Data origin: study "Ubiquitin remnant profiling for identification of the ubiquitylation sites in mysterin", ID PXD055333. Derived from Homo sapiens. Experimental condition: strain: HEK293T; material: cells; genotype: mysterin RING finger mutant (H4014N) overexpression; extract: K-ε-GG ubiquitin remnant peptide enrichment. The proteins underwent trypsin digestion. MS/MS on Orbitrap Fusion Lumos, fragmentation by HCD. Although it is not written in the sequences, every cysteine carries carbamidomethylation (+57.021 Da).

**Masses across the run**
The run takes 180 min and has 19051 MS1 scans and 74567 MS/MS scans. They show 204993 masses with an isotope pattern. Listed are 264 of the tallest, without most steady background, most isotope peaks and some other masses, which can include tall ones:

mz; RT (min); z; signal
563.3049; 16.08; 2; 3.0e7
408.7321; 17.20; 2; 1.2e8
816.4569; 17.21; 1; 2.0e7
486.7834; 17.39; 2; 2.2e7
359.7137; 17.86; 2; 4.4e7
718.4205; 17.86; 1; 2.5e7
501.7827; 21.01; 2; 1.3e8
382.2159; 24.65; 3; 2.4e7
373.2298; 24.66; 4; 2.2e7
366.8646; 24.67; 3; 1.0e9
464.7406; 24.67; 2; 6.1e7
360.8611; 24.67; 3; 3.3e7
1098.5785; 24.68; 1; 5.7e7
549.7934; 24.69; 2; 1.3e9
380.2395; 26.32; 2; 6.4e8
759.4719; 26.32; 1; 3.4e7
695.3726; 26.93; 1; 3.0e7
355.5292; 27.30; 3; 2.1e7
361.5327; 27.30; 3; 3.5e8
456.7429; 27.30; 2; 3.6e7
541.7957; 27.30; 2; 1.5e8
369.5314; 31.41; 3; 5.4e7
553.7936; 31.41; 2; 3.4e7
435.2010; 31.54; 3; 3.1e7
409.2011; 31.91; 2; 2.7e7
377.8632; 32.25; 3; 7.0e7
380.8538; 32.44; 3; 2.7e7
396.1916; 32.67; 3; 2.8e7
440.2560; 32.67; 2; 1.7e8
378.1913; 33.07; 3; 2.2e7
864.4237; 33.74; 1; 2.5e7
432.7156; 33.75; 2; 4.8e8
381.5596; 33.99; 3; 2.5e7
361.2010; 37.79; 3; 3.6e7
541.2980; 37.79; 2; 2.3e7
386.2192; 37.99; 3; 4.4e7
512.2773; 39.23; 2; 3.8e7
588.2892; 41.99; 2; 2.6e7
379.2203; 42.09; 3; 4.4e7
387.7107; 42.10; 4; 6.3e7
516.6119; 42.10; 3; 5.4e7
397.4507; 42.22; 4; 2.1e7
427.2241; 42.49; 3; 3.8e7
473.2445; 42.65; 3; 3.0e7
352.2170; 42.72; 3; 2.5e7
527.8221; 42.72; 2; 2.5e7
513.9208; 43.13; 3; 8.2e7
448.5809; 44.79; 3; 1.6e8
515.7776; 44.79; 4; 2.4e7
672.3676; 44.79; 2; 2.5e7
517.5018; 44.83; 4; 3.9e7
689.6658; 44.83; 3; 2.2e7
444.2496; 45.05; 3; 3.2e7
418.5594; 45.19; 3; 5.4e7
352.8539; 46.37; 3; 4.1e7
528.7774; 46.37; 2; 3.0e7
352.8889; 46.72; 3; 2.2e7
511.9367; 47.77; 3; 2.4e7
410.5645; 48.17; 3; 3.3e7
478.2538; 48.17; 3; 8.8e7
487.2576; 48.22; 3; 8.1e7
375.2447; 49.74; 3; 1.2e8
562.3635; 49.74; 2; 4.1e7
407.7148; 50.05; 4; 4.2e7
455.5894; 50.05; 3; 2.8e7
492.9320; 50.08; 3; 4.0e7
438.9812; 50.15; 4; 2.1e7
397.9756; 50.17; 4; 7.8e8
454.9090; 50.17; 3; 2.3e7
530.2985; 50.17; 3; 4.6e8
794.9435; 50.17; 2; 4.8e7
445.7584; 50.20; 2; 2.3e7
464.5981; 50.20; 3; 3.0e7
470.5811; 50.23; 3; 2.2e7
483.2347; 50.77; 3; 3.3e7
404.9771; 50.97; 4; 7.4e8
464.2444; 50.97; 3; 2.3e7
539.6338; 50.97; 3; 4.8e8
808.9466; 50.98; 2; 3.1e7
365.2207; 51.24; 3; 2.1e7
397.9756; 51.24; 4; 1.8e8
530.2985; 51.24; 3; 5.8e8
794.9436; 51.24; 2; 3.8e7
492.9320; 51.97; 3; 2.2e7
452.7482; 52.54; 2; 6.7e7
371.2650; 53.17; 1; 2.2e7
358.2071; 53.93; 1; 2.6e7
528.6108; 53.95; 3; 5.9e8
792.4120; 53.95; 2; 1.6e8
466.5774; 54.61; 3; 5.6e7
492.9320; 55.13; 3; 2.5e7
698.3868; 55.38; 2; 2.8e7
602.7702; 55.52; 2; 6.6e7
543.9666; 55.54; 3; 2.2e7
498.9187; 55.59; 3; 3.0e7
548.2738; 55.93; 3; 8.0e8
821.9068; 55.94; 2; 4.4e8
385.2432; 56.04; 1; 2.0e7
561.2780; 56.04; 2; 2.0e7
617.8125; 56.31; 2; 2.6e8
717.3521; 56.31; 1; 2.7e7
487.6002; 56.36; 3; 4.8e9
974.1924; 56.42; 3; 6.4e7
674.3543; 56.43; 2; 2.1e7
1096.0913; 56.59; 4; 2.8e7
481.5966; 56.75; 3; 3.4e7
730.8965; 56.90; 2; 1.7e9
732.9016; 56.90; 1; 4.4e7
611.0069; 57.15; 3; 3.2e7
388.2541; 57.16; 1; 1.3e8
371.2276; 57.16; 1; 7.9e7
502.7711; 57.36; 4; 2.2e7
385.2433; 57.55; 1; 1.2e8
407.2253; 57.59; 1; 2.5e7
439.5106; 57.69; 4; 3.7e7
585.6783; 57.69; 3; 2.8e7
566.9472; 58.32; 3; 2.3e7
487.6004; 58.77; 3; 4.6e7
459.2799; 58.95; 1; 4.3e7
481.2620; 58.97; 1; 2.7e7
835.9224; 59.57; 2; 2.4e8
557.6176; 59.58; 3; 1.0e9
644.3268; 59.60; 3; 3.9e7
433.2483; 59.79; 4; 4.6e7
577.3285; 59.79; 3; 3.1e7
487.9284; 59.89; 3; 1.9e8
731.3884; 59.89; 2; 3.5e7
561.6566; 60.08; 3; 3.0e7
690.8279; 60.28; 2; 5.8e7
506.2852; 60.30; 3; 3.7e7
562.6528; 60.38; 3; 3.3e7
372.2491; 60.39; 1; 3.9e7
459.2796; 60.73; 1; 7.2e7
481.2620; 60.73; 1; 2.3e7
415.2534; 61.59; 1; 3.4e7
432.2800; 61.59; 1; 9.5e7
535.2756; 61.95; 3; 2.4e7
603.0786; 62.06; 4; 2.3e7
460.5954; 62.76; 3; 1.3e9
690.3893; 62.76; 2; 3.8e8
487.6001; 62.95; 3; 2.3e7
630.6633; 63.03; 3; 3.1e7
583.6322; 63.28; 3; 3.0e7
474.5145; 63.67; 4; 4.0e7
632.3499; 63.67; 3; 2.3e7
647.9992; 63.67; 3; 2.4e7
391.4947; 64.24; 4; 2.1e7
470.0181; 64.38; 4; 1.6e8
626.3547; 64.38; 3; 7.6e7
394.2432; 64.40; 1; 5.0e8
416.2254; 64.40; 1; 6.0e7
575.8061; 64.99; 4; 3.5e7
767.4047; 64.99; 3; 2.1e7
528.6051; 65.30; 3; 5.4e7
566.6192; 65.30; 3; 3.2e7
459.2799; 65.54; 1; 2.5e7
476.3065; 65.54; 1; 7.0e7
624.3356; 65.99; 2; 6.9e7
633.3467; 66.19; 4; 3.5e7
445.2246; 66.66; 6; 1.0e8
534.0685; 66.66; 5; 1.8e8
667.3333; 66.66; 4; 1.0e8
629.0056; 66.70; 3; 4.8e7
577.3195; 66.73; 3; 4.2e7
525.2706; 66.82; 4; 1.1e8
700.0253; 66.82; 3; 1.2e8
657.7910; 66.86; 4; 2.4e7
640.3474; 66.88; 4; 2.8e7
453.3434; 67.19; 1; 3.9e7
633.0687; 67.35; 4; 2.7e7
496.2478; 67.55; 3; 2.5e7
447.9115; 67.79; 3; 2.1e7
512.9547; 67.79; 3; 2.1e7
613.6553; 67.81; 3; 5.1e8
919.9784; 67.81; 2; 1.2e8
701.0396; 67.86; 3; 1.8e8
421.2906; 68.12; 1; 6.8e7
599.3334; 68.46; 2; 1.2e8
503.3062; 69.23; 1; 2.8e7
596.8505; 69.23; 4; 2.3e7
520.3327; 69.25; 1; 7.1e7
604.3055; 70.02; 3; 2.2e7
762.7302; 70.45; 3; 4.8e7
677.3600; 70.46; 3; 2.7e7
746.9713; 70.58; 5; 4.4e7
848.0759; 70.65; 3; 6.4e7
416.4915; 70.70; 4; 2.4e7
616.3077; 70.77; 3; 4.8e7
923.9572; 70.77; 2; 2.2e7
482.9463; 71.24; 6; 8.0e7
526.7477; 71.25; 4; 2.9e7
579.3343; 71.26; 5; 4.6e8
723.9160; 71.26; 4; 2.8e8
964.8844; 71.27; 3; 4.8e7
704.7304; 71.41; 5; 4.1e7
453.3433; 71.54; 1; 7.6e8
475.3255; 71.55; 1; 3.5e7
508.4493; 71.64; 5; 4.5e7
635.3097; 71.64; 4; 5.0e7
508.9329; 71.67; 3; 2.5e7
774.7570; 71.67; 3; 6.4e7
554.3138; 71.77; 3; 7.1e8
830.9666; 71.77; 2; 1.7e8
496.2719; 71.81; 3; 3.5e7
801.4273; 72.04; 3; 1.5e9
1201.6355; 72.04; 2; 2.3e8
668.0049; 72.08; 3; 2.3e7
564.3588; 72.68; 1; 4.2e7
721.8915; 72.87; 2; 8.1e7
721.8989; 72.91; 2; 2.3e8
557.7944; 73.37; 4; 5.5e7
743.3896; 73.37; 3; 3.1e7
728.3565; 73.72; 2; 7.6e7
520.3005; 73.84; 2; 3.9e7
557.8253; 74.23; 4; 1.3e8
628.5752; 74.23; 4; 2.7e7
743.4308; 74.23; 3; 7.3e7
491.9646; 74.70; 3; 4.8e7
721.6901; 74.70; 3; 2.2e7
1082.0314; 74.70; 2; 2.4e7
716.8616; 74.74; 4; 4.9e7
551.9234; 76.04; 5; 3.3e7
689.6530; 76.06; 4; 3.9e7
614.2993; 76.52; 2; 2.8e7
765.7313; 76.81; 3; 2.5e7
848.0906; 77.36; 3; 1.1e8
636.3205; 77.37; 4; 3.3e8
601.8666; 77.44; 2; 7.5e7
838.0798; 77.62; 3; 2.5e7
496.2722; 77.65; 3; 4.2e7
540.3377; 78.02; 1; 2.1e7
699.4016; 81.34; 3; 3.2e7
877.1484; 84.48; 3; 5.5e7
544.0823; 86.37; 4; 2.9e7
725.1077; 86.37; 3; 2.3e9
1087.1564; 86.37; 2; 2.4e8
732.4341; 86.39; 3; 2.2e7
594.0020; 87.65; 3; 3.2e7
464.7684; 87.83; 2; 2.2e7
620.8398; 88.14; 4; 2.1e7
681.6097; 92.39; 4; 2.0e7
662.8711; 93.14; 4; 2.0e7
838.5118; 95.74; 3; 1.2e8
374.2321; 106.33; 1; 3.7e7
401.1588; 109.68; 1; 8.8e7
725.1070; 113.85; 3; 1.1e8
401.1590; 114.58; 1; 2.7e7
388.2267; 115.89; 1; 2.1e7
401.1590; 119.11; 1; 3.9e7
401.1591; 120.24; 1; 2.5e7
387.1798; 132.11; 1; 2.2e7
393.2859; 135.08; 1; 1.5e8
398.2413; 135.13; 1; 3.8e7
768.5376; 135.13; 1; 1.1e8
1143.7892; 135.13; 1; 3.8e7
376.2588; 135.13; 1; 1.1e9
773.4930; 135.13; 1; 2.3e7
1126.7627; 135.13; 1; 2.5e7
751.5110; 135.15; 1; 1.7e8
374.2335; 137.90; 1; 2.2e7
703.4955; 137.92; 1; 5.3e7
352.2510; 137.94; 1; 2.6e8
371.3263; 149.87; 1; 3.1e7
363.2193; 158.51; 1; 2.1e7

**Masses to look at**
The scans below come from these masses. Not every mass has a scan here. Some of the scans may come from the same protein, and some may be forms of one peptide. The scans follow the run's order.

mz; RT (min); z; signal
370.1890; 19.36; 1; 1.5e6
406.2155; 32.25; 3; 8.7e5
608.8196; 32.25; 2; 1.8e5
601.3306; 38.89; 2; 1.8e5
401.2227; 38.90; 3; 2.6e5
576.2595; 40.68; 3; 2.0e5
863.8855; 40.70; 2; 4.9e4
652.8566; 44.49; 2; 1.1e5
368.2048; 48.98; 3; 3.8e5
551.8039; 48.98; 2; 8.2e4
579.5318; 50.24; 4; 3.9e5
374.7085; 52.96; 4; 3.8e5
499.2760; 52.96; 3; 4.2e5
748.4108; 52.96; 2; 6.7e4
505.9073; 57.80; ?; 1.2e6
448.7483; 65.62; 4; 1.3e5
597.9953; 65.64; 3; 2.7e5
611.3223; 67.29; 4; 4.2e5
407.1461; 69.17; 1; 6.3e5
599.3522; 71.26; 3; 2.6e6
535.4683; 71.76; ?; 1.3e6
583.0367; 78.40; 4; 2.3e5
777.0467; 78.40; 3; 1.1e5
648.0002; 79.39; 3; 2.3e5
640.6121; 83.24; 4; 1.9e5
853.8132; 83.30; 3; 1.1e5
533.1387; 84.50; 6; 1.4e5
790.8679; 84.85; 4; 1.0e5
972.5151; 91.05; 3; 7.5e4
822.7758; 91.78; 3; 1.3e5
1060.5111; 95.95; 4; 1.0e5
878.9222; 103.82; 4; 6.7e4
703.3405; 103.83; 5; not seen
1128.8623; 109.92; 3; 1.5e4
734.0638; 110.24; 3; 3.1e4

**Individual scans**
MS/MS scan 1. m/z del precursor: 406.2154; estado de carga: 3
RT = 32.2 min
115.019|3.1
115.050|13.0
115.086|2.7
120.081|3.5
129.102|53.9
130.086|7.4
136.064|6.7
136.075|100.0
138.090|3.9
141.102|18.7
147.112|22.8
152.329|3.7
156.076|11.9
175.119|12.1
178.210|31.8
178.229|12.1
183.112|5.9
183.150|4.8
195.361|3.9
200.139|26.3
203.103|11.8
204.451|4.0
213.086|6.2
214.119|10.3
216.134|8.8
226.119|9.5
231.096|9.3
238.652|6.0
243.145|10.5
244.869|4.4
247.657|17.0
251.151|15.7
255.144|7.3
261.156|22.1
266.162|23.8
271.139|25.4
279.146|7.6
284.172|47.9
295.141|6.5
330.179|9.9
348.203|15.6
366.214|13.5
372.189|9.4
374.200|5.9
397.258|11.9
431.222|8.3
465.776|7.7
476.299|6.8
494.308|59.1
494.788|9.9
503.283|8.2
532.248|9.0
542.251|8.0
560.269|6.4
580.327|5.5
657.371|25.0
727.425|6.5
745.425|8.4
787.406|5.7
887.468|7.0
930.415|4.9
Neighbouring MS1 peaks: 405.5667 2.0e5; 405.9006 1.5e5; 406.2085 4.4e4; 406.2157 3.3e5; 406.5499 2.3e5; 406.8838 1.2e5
Fragment assignments: {"129.102": "y1-H2O", "130.086": "y1-NH3", "136.075": "immonium Y", "147.112": "y1", "247.657": "y4++", "266.162": "y2-H2O", "284.172": "y2", "330.179": "b2", "348.203": "internal PLH", "397.258": "y3", "431.222": "b3", "476.299": "y4-H2O", "494.308": "y4", "542.251": "b4-H2O", "560.269": "b4", "657.371": "y5", "887.468": "y7"}
ID: SK[GG]TEYPLHK (99%)
Protein: Rabankyrin-5 (ANKFY1, Q9P2R3)

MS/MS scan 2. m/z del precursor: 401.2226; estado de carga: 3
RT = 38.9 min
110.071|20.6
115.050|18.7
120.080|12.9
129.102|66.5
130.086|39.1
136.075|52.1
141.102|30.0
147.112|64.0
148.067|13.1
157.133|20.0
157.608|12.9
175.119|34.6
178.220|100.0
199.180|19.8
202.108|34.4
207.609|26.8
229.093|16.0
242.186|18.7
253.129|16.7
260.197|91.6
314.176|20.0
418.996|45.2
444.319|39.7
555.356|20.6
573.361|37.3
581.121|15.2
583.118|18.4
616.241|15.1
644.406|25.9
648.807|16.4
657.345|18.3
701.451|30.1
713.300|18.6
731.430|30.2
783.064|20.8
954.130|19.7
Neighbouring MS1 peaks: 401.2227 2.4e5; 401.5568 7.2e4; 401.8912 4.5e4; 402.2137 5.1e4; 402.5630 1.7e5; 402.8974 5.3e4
Fragment assignments: {"129.102": "y1-H2O", "130.086": "y1-NH3", "147.112": "y1", "229.093": "b2", "242.186": "y2-H2O", "260.197": "y2", "444.319": "y4", "555.356": "y5-H2O", "573.361": "y5", "731.430": "y7"}
ID: NNK[GG]SAEAILK (99%)
Protein: Rabankyrin-5 (ANKFY1, Q9P2R3)

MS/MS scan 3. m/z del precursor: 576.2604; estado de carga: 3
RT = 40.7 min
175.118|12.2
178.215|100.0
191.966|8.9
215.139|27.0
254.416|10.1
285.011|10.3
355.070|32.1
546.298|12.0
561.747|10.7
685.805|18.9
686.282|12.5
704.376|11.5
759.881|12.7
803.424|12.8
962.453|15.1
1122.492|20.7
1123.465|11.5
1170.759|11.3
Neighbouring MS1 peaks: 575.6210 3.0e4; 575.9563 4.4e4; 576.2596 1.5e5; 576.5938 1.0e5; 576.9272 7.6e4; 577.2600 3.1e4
Fragment assignments: {"175.118": "y1", "215.139": "a2", "546.298": "y3", "561.747": "y7++", "685.805": "y9++", "962.453": "y6", "1122.492": "y7"}
ID: LENTFCCQQK[GG]ER (90%)
Protein: Protein diaphanous homolog 3 (DIAPH3, Q9NSV4)

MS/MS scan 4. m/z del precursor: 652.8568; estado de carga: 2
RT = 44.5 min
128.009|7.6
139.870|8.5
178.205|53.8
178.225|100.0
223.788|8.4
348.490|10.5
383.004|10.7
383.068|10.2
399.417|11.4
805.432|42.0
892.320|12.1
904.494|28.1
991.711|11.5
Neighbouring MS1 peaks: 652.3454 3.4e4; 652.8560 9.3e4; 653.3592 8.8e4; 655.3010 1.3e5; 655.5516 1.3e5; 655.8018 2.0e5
Fragment assignments: {"805.432": "y7", "904.494": "y8"}
ID: ASK[GG]VSVETLEK (60%); none of these (40%)
Protein: Protein diaphanous homolog 3 (DIAPH3, Q9NSV4), if the peptide is right

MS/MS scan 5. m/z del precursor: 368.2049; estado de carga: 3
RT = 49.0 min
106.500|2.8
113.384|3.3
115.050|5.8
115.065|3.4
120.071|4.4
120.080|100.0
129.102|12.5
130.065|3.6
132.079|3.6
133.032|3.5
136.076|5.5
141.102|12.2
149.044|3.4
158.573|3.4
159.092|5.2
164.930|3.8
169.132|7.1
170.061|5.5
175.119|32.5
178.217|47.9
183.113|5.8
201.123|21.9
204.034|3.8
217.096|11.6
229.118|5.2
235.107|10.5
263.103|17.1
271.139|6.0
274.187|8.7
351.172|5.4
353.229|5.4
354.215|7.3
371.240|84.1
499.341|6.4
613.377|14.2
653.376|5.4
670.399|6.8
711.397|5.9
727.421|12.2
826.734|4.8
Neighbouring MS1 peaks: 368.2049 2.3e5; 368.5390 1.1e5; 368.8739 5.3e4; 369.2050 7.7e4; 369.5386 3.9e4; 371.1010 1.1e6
Fragment assignments: {"120.080": "immonium F", "175.119": "y1", "201.123": "internal DL-CO", "229.118": "internal DL", "235.107": "a2", "263.103": "b2", "274.187": "y2", "353.229": "y3-H2O", "354.215": "y3-NH3", "371.240": "y3", "613.377": "y4", "727.421": "y5"}
ID: FDLNK[GG]PVR (99%)
Protein: Rabankyrin-5 (ANKFY1, Q9P2R3)

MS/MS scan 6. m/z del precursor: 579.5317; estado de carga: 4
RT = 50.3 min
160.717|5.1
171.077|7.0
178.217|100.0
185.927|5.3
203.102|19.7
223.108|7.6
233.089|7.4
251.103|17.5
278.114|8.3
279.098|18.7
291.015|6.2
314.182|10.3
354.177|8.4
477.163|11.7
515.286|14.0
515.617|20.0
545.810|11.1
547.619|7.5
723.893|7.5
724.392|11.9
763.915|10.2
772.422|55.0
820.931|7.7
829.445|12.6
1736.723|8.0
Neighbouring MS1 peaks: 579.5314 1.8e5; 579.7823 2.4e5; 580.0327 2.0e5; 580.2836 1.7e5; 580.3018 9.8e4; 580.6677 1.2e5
Fragment assignments: {"477.163": "b4-H2O", "515.286": "y12+++", "515.617": "y12+++ isotope", "545.810": "y9++", "723.893": "y11++", "724.392": "y11++ isotope", "763.915": "y12-NH3++", "772.422": "y12++", "820.931": "y13-NH3++", "829.445": "y13++"}
ID: ESYDYNPNK[GG]TNRPFISQK (60%); none of these (40%)
Protein: Polycomb protein EED (EED, O75530), if the peptide is right

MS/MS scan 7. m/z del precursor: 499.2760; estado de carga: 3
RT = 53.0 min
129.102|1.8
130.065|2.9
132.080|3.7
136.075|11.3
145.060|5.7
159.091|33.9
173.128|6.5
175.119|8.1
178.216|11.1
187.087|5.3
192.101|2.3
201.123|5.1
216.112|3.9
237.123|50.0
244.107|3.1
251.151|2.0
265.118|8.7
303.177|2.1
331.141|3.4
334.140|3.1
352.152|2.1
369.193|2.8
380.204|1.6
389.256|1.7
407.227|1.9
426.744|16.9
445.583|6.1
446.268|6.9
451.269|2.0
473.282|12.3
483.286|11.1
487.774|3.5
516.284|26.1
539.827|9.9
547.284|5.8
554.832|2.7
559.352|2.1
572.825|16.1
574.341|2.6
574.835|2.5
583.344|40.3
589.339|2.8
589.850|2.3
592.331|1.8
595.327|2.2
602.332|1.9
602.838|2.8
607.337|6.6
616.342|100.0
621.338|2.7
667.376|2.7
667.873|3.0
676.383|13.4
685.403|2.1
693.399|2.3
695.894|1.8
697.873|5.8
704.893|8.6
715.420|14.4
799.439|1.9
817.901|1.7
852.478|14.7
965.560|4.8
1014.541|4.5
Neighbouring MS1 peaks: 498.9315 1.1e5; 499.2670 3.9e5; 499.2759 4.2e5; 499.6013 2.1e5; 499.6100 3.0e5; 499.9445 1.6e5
Fragment assignments: {"145.060": "b2", "159.091": "immonium W", "175.119": "y1", "303.177": "y2", "331.141": "b3", "426.744": "y6++", "451.269": "internal SLLH", "473.282": "y4", "483.286": "y7++", "539.827": "y8++", "574.341": "y9-H2O++", "574.835": "y9-NH3++", "583.344": "y9++", "667.376": "y10-H2O++", "667.873": "y10-NH3++", "676.383": "y10++", "695.894": "y11-H2O++", "704.893": "y11++", "715.420": "y5", "852.478": "y6", "965.560": "y7"}
ID: SGWSLLHK[GG]GIQR (99%)
Protein: Rabankyrin-5 (ANKFY1, Q9P2R3)

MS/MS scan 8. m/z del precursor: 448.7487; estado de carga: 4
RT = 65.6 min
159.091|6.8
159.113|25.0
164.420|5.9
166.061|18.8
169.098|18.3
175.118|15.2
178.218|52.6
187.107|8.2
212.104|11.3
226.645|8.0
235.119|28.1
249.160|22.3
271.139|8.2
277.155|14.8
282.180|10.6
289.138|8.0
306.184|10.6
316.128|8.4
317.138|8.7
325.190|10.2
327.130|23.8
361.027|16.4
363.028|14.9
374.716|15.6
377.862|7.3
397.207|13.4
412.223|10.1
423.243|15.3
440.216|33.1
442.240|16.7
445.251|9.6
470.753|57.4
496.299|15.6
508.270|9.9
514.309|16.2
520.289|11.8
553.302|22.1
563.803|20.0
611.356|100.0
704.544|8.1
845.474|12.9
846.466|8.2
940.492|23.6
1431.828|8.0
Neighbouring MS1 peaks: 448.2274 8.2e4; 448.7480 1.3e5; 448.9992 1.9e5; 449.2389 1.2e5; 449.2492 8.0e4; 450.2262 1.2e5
Fragment assignments: {"175.118": "y1", "325.190": "internal PNL", "327.130": "b3", "412.223": "a4", "440.216": "b4", "470.753": "y7++", "496.299": "y4", "520.289": "y8++", "553.302": "b5", "563.803": "y9++", "940.492": "y7"}
ID: DPNLLLSVSK[GG]DHALR (99%)
Protein: Polycomb protein EED (EED, O75530)

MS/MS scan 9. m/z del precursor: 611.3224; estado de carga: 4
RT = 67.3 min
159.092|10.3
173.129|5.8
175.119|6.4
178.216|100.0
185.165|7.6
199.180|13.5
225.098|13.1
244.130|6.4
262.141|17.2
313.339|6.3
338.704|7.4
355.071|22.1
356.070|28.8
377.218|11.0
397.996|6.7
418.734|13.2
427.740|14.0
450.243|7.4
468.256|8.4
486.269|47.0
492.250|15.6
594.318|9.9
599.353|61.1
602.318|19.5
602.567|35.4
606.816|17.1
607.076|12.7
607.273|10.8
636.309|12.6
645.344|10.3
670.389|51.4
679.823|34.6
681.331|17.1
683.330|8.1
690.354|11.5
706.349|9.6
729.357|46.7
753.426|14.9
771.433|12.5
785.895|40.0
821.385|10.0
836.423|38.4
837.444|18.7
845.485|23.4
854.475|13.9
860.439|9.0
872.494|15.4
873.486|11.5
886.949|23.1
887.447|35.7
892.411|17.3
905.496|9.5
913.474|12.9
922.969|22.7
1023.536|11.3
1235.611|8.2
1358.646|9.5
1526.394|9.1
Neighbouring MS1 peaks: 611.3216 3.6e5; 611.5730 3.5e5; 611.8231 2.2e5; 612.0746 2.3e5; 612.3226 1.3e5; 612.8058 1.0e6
Fragment assignments: {"225.098": "internal SH", "244.130": "y2-H2O", "262.141": "y2", "377.218": "b7-H2O++", "427.740": "b8-H2O++", "468.256": "b4-H2O", "486.269": "b4", "492.250": "y4", "599.353": "b5", "606.816": "precursor-H2O++++", "607.076": "precursor-NH3++++", "607.273": "y5", "636.309": "y10++", "670.389": "b6", "679.823": "y11++", "706.349": "y6", "729.357": "y12++", "753.426": "b7-H2O", "771.433": "b7", "785.895": "y13++", "821.385": "y7", "836.423": "y14++", "854.475": "b8-H2O", "872.494": "b8", "886.949": "y15++", "887.447": "y15++ isotope", "892.411": "y8", "913.474": "y16-H2O++", "1358.646": "y11"}
ID: RLESIATTLVSHK[GG]ADVDMVDK (99%)
Protein: Rabankyrin-5 (ANKFY1, Q9P2R3)

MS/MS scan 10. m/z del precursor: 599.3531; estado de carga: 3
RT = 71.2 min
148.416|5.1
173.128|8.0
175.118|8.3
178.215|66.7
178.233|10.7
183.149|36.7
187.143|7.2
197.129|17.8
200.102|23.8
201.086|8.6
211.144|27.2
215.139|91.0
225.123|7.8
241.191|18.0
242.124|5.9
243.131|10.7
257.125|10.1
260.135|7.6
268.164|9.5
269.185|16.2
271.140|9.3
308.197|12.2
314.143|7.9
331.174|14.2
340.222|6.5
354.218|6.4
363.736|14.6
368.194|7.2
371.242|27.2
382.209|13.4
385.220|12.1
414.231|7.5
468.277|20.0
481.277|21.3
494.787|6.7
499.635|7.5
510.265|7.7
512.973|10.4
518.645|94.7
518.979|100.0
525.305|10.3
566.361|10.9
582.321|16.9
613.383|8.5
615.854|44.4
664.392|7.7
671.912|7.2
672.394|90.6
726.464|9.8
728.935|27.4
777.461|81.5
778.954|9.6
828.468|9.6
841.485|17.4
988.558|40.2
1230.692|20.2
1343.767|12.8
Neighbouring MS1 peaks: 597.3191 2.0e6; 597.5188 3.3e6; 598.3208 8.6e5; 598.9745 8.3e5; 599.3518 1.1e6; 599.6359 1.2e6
Fragment assignments: {"175.118": "y1", "183.149": "internal IP-CO", "197.129": "internal PV", "211.144": "internal IP", "215.139": "a2", "225.123": "b2-H2O", "243.131": "b2", "354.218": "y3-NH3", "363.736": "y6++", "371.242": "y3", "494.787": "y8++", "518.645": "y12+++", "518.979": "y12+++ isotope", "566.361": "b5", "613.383": "y5", "615.854": "y9++", "672.394": "y10++", "726.464": "y6", "728.935": "y11++", "777.461": "y12++", "828.468": "internal PIIK[GG]FD", "841.485": "y7", "988.558": "y8", "1230.692": "y9", "1343.767": "y10"}
ID: EIPIIK[GG]FDLNKPVR (99%)
Protein: Rabankyrin-5 (ANKFY1, Q9P2R3)

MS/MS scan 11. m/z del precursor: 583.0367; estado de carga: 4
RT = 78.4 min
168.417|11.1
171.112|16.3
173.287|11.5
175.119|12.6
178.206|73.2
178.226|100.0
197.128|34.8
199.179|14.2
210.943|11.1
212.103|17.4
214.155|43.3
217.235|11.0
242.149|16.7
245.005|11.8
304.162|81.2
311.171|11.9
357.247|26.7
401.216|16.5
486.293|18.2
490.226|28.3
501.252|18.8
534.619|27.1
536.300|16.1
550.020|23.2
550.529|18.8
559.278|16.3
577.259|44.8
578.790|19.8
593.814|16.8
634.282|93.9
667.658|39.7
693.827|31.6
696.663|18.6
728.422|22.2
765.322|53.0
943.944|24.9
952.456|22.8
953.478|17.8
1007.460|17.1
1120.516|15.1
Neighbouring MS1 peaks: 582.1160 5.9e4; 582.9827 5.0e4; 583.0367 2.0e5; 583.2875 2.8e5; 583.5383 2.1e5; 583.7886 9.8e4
Fragment assignments: {"175.119": "y1", "214.155": "a2", "242.149": "b2", "304.162": "y2", "311.171": "b3-H2O", "490.226": "y4", "577.259": "y5", "634.282": "y6", "667.658": "y16+++", "693.827": "y11++", "696.663": "y17+++", "765.322": "y7", "943.944": "y15-NH3++", "952.456": "y15++", "1007.460": "y8"}
ID: QISPQEFIHELK[GG]MGSADER (99%)
Protein: Protein diaphanous homolog 3 (DIAPH3, Q9NSV4)

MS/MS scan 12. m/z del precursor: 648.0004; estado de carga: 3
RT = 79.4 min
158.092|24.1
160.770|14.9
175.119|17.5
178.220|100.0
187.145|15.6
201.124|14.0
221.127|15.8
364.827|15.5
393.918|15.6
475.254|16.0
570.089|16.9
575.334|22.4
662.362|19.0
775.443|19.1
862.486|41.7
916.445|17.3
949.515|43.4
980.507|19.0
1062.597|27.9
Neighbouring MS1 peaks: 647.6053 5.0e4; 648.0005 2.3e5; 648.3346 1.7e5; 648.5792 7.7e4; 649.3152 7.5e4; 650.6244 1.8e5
Fragment assignments: {"158.092": "a2", "201.124": "internal LS", "475.254": "y7++", "662.362": "y4", "775.443": "y5", "862.486": "y6", "949.515": "y7", "1062.597": "y8"}
ID: NAQTFGFNLSSLCK[GG]LK (85%); NAQTFGFNLSSLCKLK[GG] (5%)
Protein: Protein diaphanous homolog 3 (DIAPH3, Q9NSV4)

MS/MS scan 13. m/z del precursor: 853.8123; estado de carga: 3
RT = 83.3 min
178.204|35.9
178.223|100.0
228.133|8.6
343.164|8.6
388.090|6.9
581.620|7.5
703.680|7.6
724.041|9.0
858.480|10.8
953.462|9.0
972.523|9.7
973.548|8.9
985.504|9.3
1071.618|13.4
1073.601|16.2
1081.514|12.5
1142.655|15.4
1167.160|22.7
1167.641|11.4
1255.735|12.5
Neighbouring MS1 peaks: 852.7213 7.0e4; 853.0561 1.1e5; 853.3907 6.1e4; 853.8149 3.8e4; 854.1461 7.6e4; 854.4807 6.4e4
Fragment assignments: {"228.133": "b2", "343.164": "b3", "858.480": "b15++", "1071.618": "y10", "1073.601": "y19++", "1142.655": "y11", "1167.641": "b10", "1255.735": "y12"}
ID: VQDASK[GG]LTPLHLAVQAGSEIIVR (90%)
Protein: Rabankyrin-5 (ANKFY1, Q9P2R3)

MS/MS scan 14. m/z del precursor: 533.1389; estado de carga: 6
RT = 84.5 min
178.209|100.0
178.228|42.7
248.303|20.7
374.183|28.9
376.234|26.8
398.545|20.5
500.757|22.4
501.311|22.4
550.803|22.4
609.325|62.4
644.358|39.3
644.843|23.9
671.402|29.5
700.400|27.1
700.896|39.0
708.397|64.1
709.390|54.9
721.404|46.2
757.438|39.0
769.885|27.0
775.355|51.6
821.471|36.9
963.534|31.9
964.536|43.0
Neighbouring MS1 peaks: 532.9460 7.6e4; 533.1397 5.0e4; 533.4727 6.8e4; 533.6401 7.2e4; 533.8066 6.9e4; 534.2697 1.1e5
Fragment assignments: {"376.234": "y6++", "501.311": "y4", "550.803": "y9++", "700.400": "y12++", "700.896": "y12++ isotope", "821.471": "y22+++", "963.534": "y8"}
ID: TPIHVAISSQHGVIIQLLVSHPDIHLNVR (60%); none of these (40%)
Protein: Rabankyrin-5 (ANKFY1, Q9P2R3), if the peptide is right

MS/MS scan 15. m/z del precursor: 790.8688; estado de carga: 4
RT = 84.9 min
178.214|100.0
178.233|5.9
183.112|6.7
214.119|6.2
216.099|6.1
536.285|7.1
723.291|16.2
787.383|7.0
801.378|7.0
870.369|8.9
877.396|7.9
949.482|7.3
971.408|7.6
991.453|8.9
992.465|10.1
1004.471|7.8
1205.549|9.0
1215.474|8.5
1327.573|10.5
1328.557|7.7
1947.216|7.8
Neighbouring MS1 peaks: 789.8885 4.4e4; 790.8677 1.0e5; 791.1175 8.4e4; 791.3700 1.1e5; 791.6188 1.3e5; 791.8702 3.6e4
Fragment assignments: {"214.119": "b2", "723.291": "y5", "787.383": "b13-H2O++", "870.369": "y6", "877.396": "b7", "971.408": "y7", "991.453": "b8", "992.465": "b8 isotope", "1205.549": "b10", "1327.573": "y10"}
ID: VNENKYENVDLLCK[GG]LENTFCCQQK (85%); VNENK[GG]YENVDLLCKLENTFCCQQK (5%)
Protein: Protein diaphanous homolog 3 (DIAPH3, Q9NSV4)

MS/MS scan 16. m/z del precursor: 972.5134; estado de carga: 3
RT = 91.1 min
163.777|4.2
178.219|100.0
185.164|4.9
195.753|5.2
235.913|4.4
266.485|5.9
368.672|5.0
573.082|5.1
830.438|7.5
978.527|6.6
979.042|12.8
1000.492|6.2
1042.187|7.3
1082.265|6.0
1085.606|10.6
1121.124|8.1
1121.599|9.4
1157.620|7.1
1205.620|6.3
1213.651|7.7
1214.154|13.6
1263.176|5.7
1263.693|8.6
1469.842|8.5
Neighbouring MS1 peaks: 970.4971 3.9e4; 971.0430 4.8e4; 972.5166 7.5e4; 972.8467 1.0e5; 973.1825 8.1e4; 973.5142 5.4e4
Fragment assignments: {"978.527": "y17++", "1000.492": "b11-NH3", "1085.606": "y19++", "1121.124": "y20++", "1213.651": "y22++", "1214.154": "y22++ isotope", "1263.176": "y23++", "1469.842": "y12"}
ID: N[Deamidated]GAFVNAATLGAQETPLHLVALYSSK[GG]K (45%); NGAFVN[Deamidated]AATLGAQETPLHLVALYSSK[GG]K (15%); none of these (40%)
Protein: Rabankyrin-5 (ANKFY1, Q9P2R3), if the peptide is right

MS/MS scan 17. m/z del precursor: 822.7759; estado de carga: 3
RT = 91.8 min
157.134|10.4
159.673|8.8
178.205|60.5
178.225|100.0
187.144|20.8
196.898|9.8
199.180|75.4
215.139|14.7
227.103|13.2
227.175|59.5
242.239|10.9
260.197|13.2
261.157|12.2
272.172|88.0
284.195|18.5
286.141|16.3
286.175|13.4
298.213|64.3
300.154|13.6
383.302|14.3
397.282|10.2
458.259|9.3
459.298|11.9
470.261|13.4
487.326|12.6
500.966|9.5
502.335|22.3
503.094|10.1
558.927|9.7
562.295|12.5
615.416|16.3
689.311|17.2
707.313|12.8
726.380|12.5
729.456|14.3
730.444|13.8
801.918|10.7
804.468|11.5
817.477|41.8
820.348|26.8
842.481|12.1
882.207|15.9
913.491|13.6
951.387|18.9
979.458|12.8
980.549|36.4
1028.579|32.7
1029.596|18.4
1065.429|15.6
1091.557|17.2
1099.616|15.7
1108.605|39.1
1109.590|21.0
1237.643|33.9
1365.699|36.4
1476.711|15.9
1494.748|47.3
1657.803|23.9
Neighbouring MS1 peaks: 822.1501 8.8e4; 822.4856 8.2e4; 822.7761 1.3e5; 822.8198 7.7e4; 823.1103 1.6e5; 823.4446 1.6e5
Fragment assignments: {"199.180": "a2", "227.175": "b2", "260.197": "y2", "284.195": "internal AIV", "286.141": "internal VAD", "298.213": "b3", "300.154": "internal ADL", "397.282": "internal LAIV", "502.335": "y3", "615.416": "y4", "730.444": "y5", "817.477": "y6", "980.549": "y7", "1108.605": "y8", "1237.643": "y9", "1365.699": "y10", "1494.748": "y11", "1657.803": "y12"}
ID: LLAIVADLYEQEQYSDLK[GG]IK (98%)
Protein: Rabankyrin-5 (ANKFY1, Q9P2R3)

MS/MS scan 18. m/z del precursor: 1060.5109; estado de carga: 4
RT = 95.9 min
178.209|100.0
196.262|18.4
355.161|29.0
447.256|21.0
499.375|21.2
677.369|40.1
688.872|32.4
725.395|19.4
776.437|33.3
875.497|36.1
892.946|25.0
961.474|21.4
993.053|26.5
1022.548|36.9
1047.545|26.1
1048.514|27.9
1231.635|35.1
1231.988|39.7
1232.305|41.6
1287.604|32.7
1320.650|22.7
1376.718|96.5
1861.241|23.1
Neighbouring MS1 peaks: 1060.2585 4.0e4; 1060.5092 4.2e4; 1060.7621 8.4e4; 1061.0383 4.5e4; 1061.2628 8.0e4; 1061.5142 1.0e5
Fragment assignments: {"355.161": "internal PEQ", "447.256": "y4", "677.369": "y6", "688.872": "y12++", "776.437": "y7", "875.497": "y8", "961.474": "b8", "1048.514": "b17++", "1376.718": "y12"}
ID: HLPDQEQLNSLSQFK[GG]SEYSNLCEPEQFVVVMSNVK selected as M+1 (60%); none of these (40%)
Protein: Protein diaphanous homolog 3 (DIAPH3, Q9NSV4), if the peptide is right

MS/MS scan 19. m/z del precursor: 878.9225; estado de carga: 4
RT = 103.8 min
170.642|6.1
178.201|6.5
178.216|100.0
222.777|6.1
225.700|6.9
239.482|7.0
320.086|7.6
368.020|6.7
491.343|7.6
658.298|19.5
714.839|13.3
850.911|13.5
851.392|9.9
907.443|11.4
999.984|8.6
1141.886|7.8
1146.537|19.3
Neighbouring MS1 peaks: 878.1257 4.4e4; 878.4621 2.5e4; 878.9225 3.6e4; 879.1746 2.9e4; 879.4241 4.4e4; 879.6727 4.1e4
Fragment assignments: {"658.298": "b12++", "714.839": "b13++", "850.911": "y15++", "907.443": "y16++", "1146.537": "y9"}
ID: KHSADVMSEMAQIAEALLQAGANPNMQDSK[GG]GR (60%); none of these (40%)
Protein: Rabankyrin-5 (ANKFY1, Q9P2R3), if the peptide is right

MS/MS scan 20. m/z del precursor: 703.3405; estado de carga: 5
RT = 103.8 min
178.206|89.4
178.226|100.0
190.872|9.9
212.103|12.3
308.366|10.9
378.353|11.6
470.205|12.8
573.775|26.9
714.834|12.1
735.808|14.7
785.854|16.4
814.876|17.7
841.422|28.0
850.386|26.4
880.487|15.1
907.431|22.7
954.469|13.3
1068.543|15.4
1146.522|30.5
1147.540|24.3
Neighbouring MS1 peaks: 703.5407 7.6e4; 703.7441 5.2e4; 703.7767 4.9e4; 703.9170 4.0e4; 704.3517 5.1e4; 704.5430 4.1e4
Fragment assignments: {"573.775": "y9++", "714.834": "b13++", "785.854": "y14-NH3++", "814.876": "b15++", "850.386": "b16++", "954.469": "b18-H2O++", "1146.522": "y9"}
ID: KHSADVMSEMAQIAEALLQAGANPNMQDSK[GG]GR (60%); none of these (40%)
Protein: Rabankyrin-5 (ANKFY1, Q9P2R3), if the peptide is right

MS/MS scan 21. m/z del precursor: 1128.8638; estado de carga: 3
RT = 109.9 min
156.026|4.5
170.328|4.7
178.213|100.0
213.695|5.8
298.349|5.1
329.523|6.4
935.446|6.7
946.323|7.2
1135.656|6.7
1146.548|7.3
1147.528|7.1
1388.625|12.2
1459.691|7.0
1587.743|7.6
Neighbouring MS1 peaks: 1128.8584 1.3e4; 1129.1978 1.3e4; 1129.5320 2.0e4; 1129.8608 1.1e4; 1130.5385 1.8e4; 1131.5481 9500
Fragment assignments: {"935.446": "y7", "1146.548": "y9", "1388.625": "y12", "1459.691": "y13", "1587.743": "y14"}
ID: HSADVMSEMAQIAEALLQAGANPNMQDSK[GG]GR (60%); none of these (40%)
Protein: Rabankyrin-5 (ANKFY1, Q9P2R3), if the peptide is right

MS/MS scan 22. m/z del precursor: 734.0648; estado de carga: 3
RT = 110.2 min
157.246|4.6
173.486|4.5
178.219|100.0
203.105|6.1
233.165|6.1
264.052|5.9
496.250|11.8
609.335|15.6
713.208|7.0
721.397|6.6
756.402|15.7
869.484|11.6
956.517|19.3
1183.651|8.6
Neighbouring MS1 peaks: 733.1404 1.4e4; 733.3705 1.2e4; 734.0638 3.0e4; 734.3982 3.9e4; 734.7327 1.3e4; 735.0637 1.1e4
Fragment assignments: {"233.165": "a2", "496.250": "y4", "609.335": "y5", "756.402": "y6", "869.484": "y7", "956.517": "y8", "1183.651": "y10"}
ID: FLDSK[GG]IAQNLSIFLSSFR (90%)
Protein: Protein diaphanous homolog 3 (DIAPH3, Q9NSV4)

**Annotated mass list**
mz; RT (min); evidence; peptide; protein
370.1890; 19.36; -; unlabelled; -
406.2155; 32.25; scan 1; SK[GG]TEYPLHK; ANKFY1
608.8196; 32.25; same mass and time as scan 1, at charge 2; SK[GG]TEYPLHK; ANKFY1
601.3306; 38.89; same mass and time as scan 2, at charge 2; NNK[GG]SAEAILK; ANKFY1
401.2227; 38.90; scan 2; NNK[GG]SAEAILK; ANKFY1
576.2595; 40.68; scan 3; LENTFCCQQK[GG]ER; DIAPH3
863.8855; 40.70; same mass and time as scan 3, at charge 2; LENTFCCQQK[GG]ER; DIAPH3
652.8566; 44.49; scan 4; ASK[GG]VSVETLEK (uncertain); DIAPH3, if the peptide is right
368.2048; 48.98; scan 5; FDLNK[GG]PVR; ANKFY1
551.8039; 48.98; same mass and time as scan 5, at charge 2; FDLNK[GG]PVR; ANKFY1
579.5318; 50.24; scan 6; ESYDYNPNK[GG]TNRPFISQK (uncertain); EED, if the peptide is right
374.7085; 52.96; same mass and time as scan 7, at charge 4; SGWSLLHK[GG]GIQR; ANKFY1
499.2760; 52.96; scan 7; SGWSLLHK[GG]GIQR; ANKFY1
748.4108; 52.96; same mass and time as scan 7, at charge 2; SGWSLLHK[GG]GIQR; ANKFY1
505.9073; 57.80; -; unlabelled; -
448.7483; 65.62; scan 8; DPNLLLSVSK[GG]DHALR; EED
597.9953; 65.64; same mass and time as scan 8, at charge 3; DPNLLLSVSK[GG]DHALR; EED
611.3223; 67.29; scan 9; RLESIATTLVSHK[GG]ADVDMVDK; ANKFY1
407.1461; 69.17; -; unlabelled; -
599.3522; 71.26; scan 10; EIPIIK[GG]FDLNKPVR; ANKFY1
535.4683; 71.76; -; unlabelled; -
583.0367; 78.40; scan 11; QISPQEFIHELK[GG]MGSADER; DIAPH3
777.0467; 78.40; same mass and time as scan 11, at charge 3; QISPQEFIHELK[GG]MGSADER; DIAPH3
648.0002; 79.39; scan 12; NAQTFGFNLSSLCK[GG]LK (site uncertain); DIAPH3
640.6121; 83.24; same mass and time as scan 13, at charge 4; VQDASK[GG]LTPLHLAVQAGSEIIVR; ANKFY1
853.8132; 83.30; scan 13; VQDASK[GG]LTPLHLAVQAGSEIIVR; ANKFY1
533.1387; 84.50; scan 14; TPIHVAISSQHGVIIQLLVSHPDIHLNVR (uncertain); ANKFY1, if the peptide is right
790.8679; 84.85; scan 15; VNENKYENVDLLCK[GG]LENTFCCQQK (site uncertain); DIAPH3
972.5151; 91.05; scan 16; N[Deamidated]GAFVNAATLGAQETPLHLVALYSSK[GG]K (only a guess); ANKFY1, if the peptide is right
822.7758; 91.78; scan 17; LLAIVADLYEQEQYSDLK[GG]IK; ANKFY1
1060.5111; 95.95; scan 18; HLPDQEQLNSLSQFK[GG]SEYSNLCEPEQFVVVMSNVK selected as M+1 (uncertain); DIAPH3, if the peptide is right
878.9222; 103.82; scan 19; KHSADVMSEMAQIAEALLQAGANPNMQDSK[GG]GR (uncertain); ANKFY1, if the peptide is right
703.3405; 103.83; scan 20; KHSADVMSEMAQIAEALLQAGANPNMQDSK[GG]GR (uncertain); ANKFY1, if the peptide is right
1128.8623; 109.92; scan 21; HSADVMSEMAQIAEALLQAGANPNMQDSK[GG]GR (uncertain); ANKFY1, if the peptide is right
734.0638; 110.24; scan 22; FLDSK[GG]IAQNLSIFLSSFR; DIAPH3

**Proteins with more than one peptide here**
- Scans 1, 2, 5, 7, 9, 10, 13 and 17: 8 peptides of Rabankyrin-5 (ANKFY1, Q9P2R3). These scans cover residues 54-73, 216-224, 267-299, 849-858, 901-923 and 1141-1154 of its 1169 residues. Scans 14, 16, 19, 20 and 21 may belong here too.
- Scans 3, 11, 12, 15 and 22: 5 peptides of Protein diaphanous homolog 3 (DIAPH3, Q9NSV4). These scans cover residues 173-191, 668-693, 714-731 and 856-871 of its 1193 residues. Scans 4 and 18 may belong here too.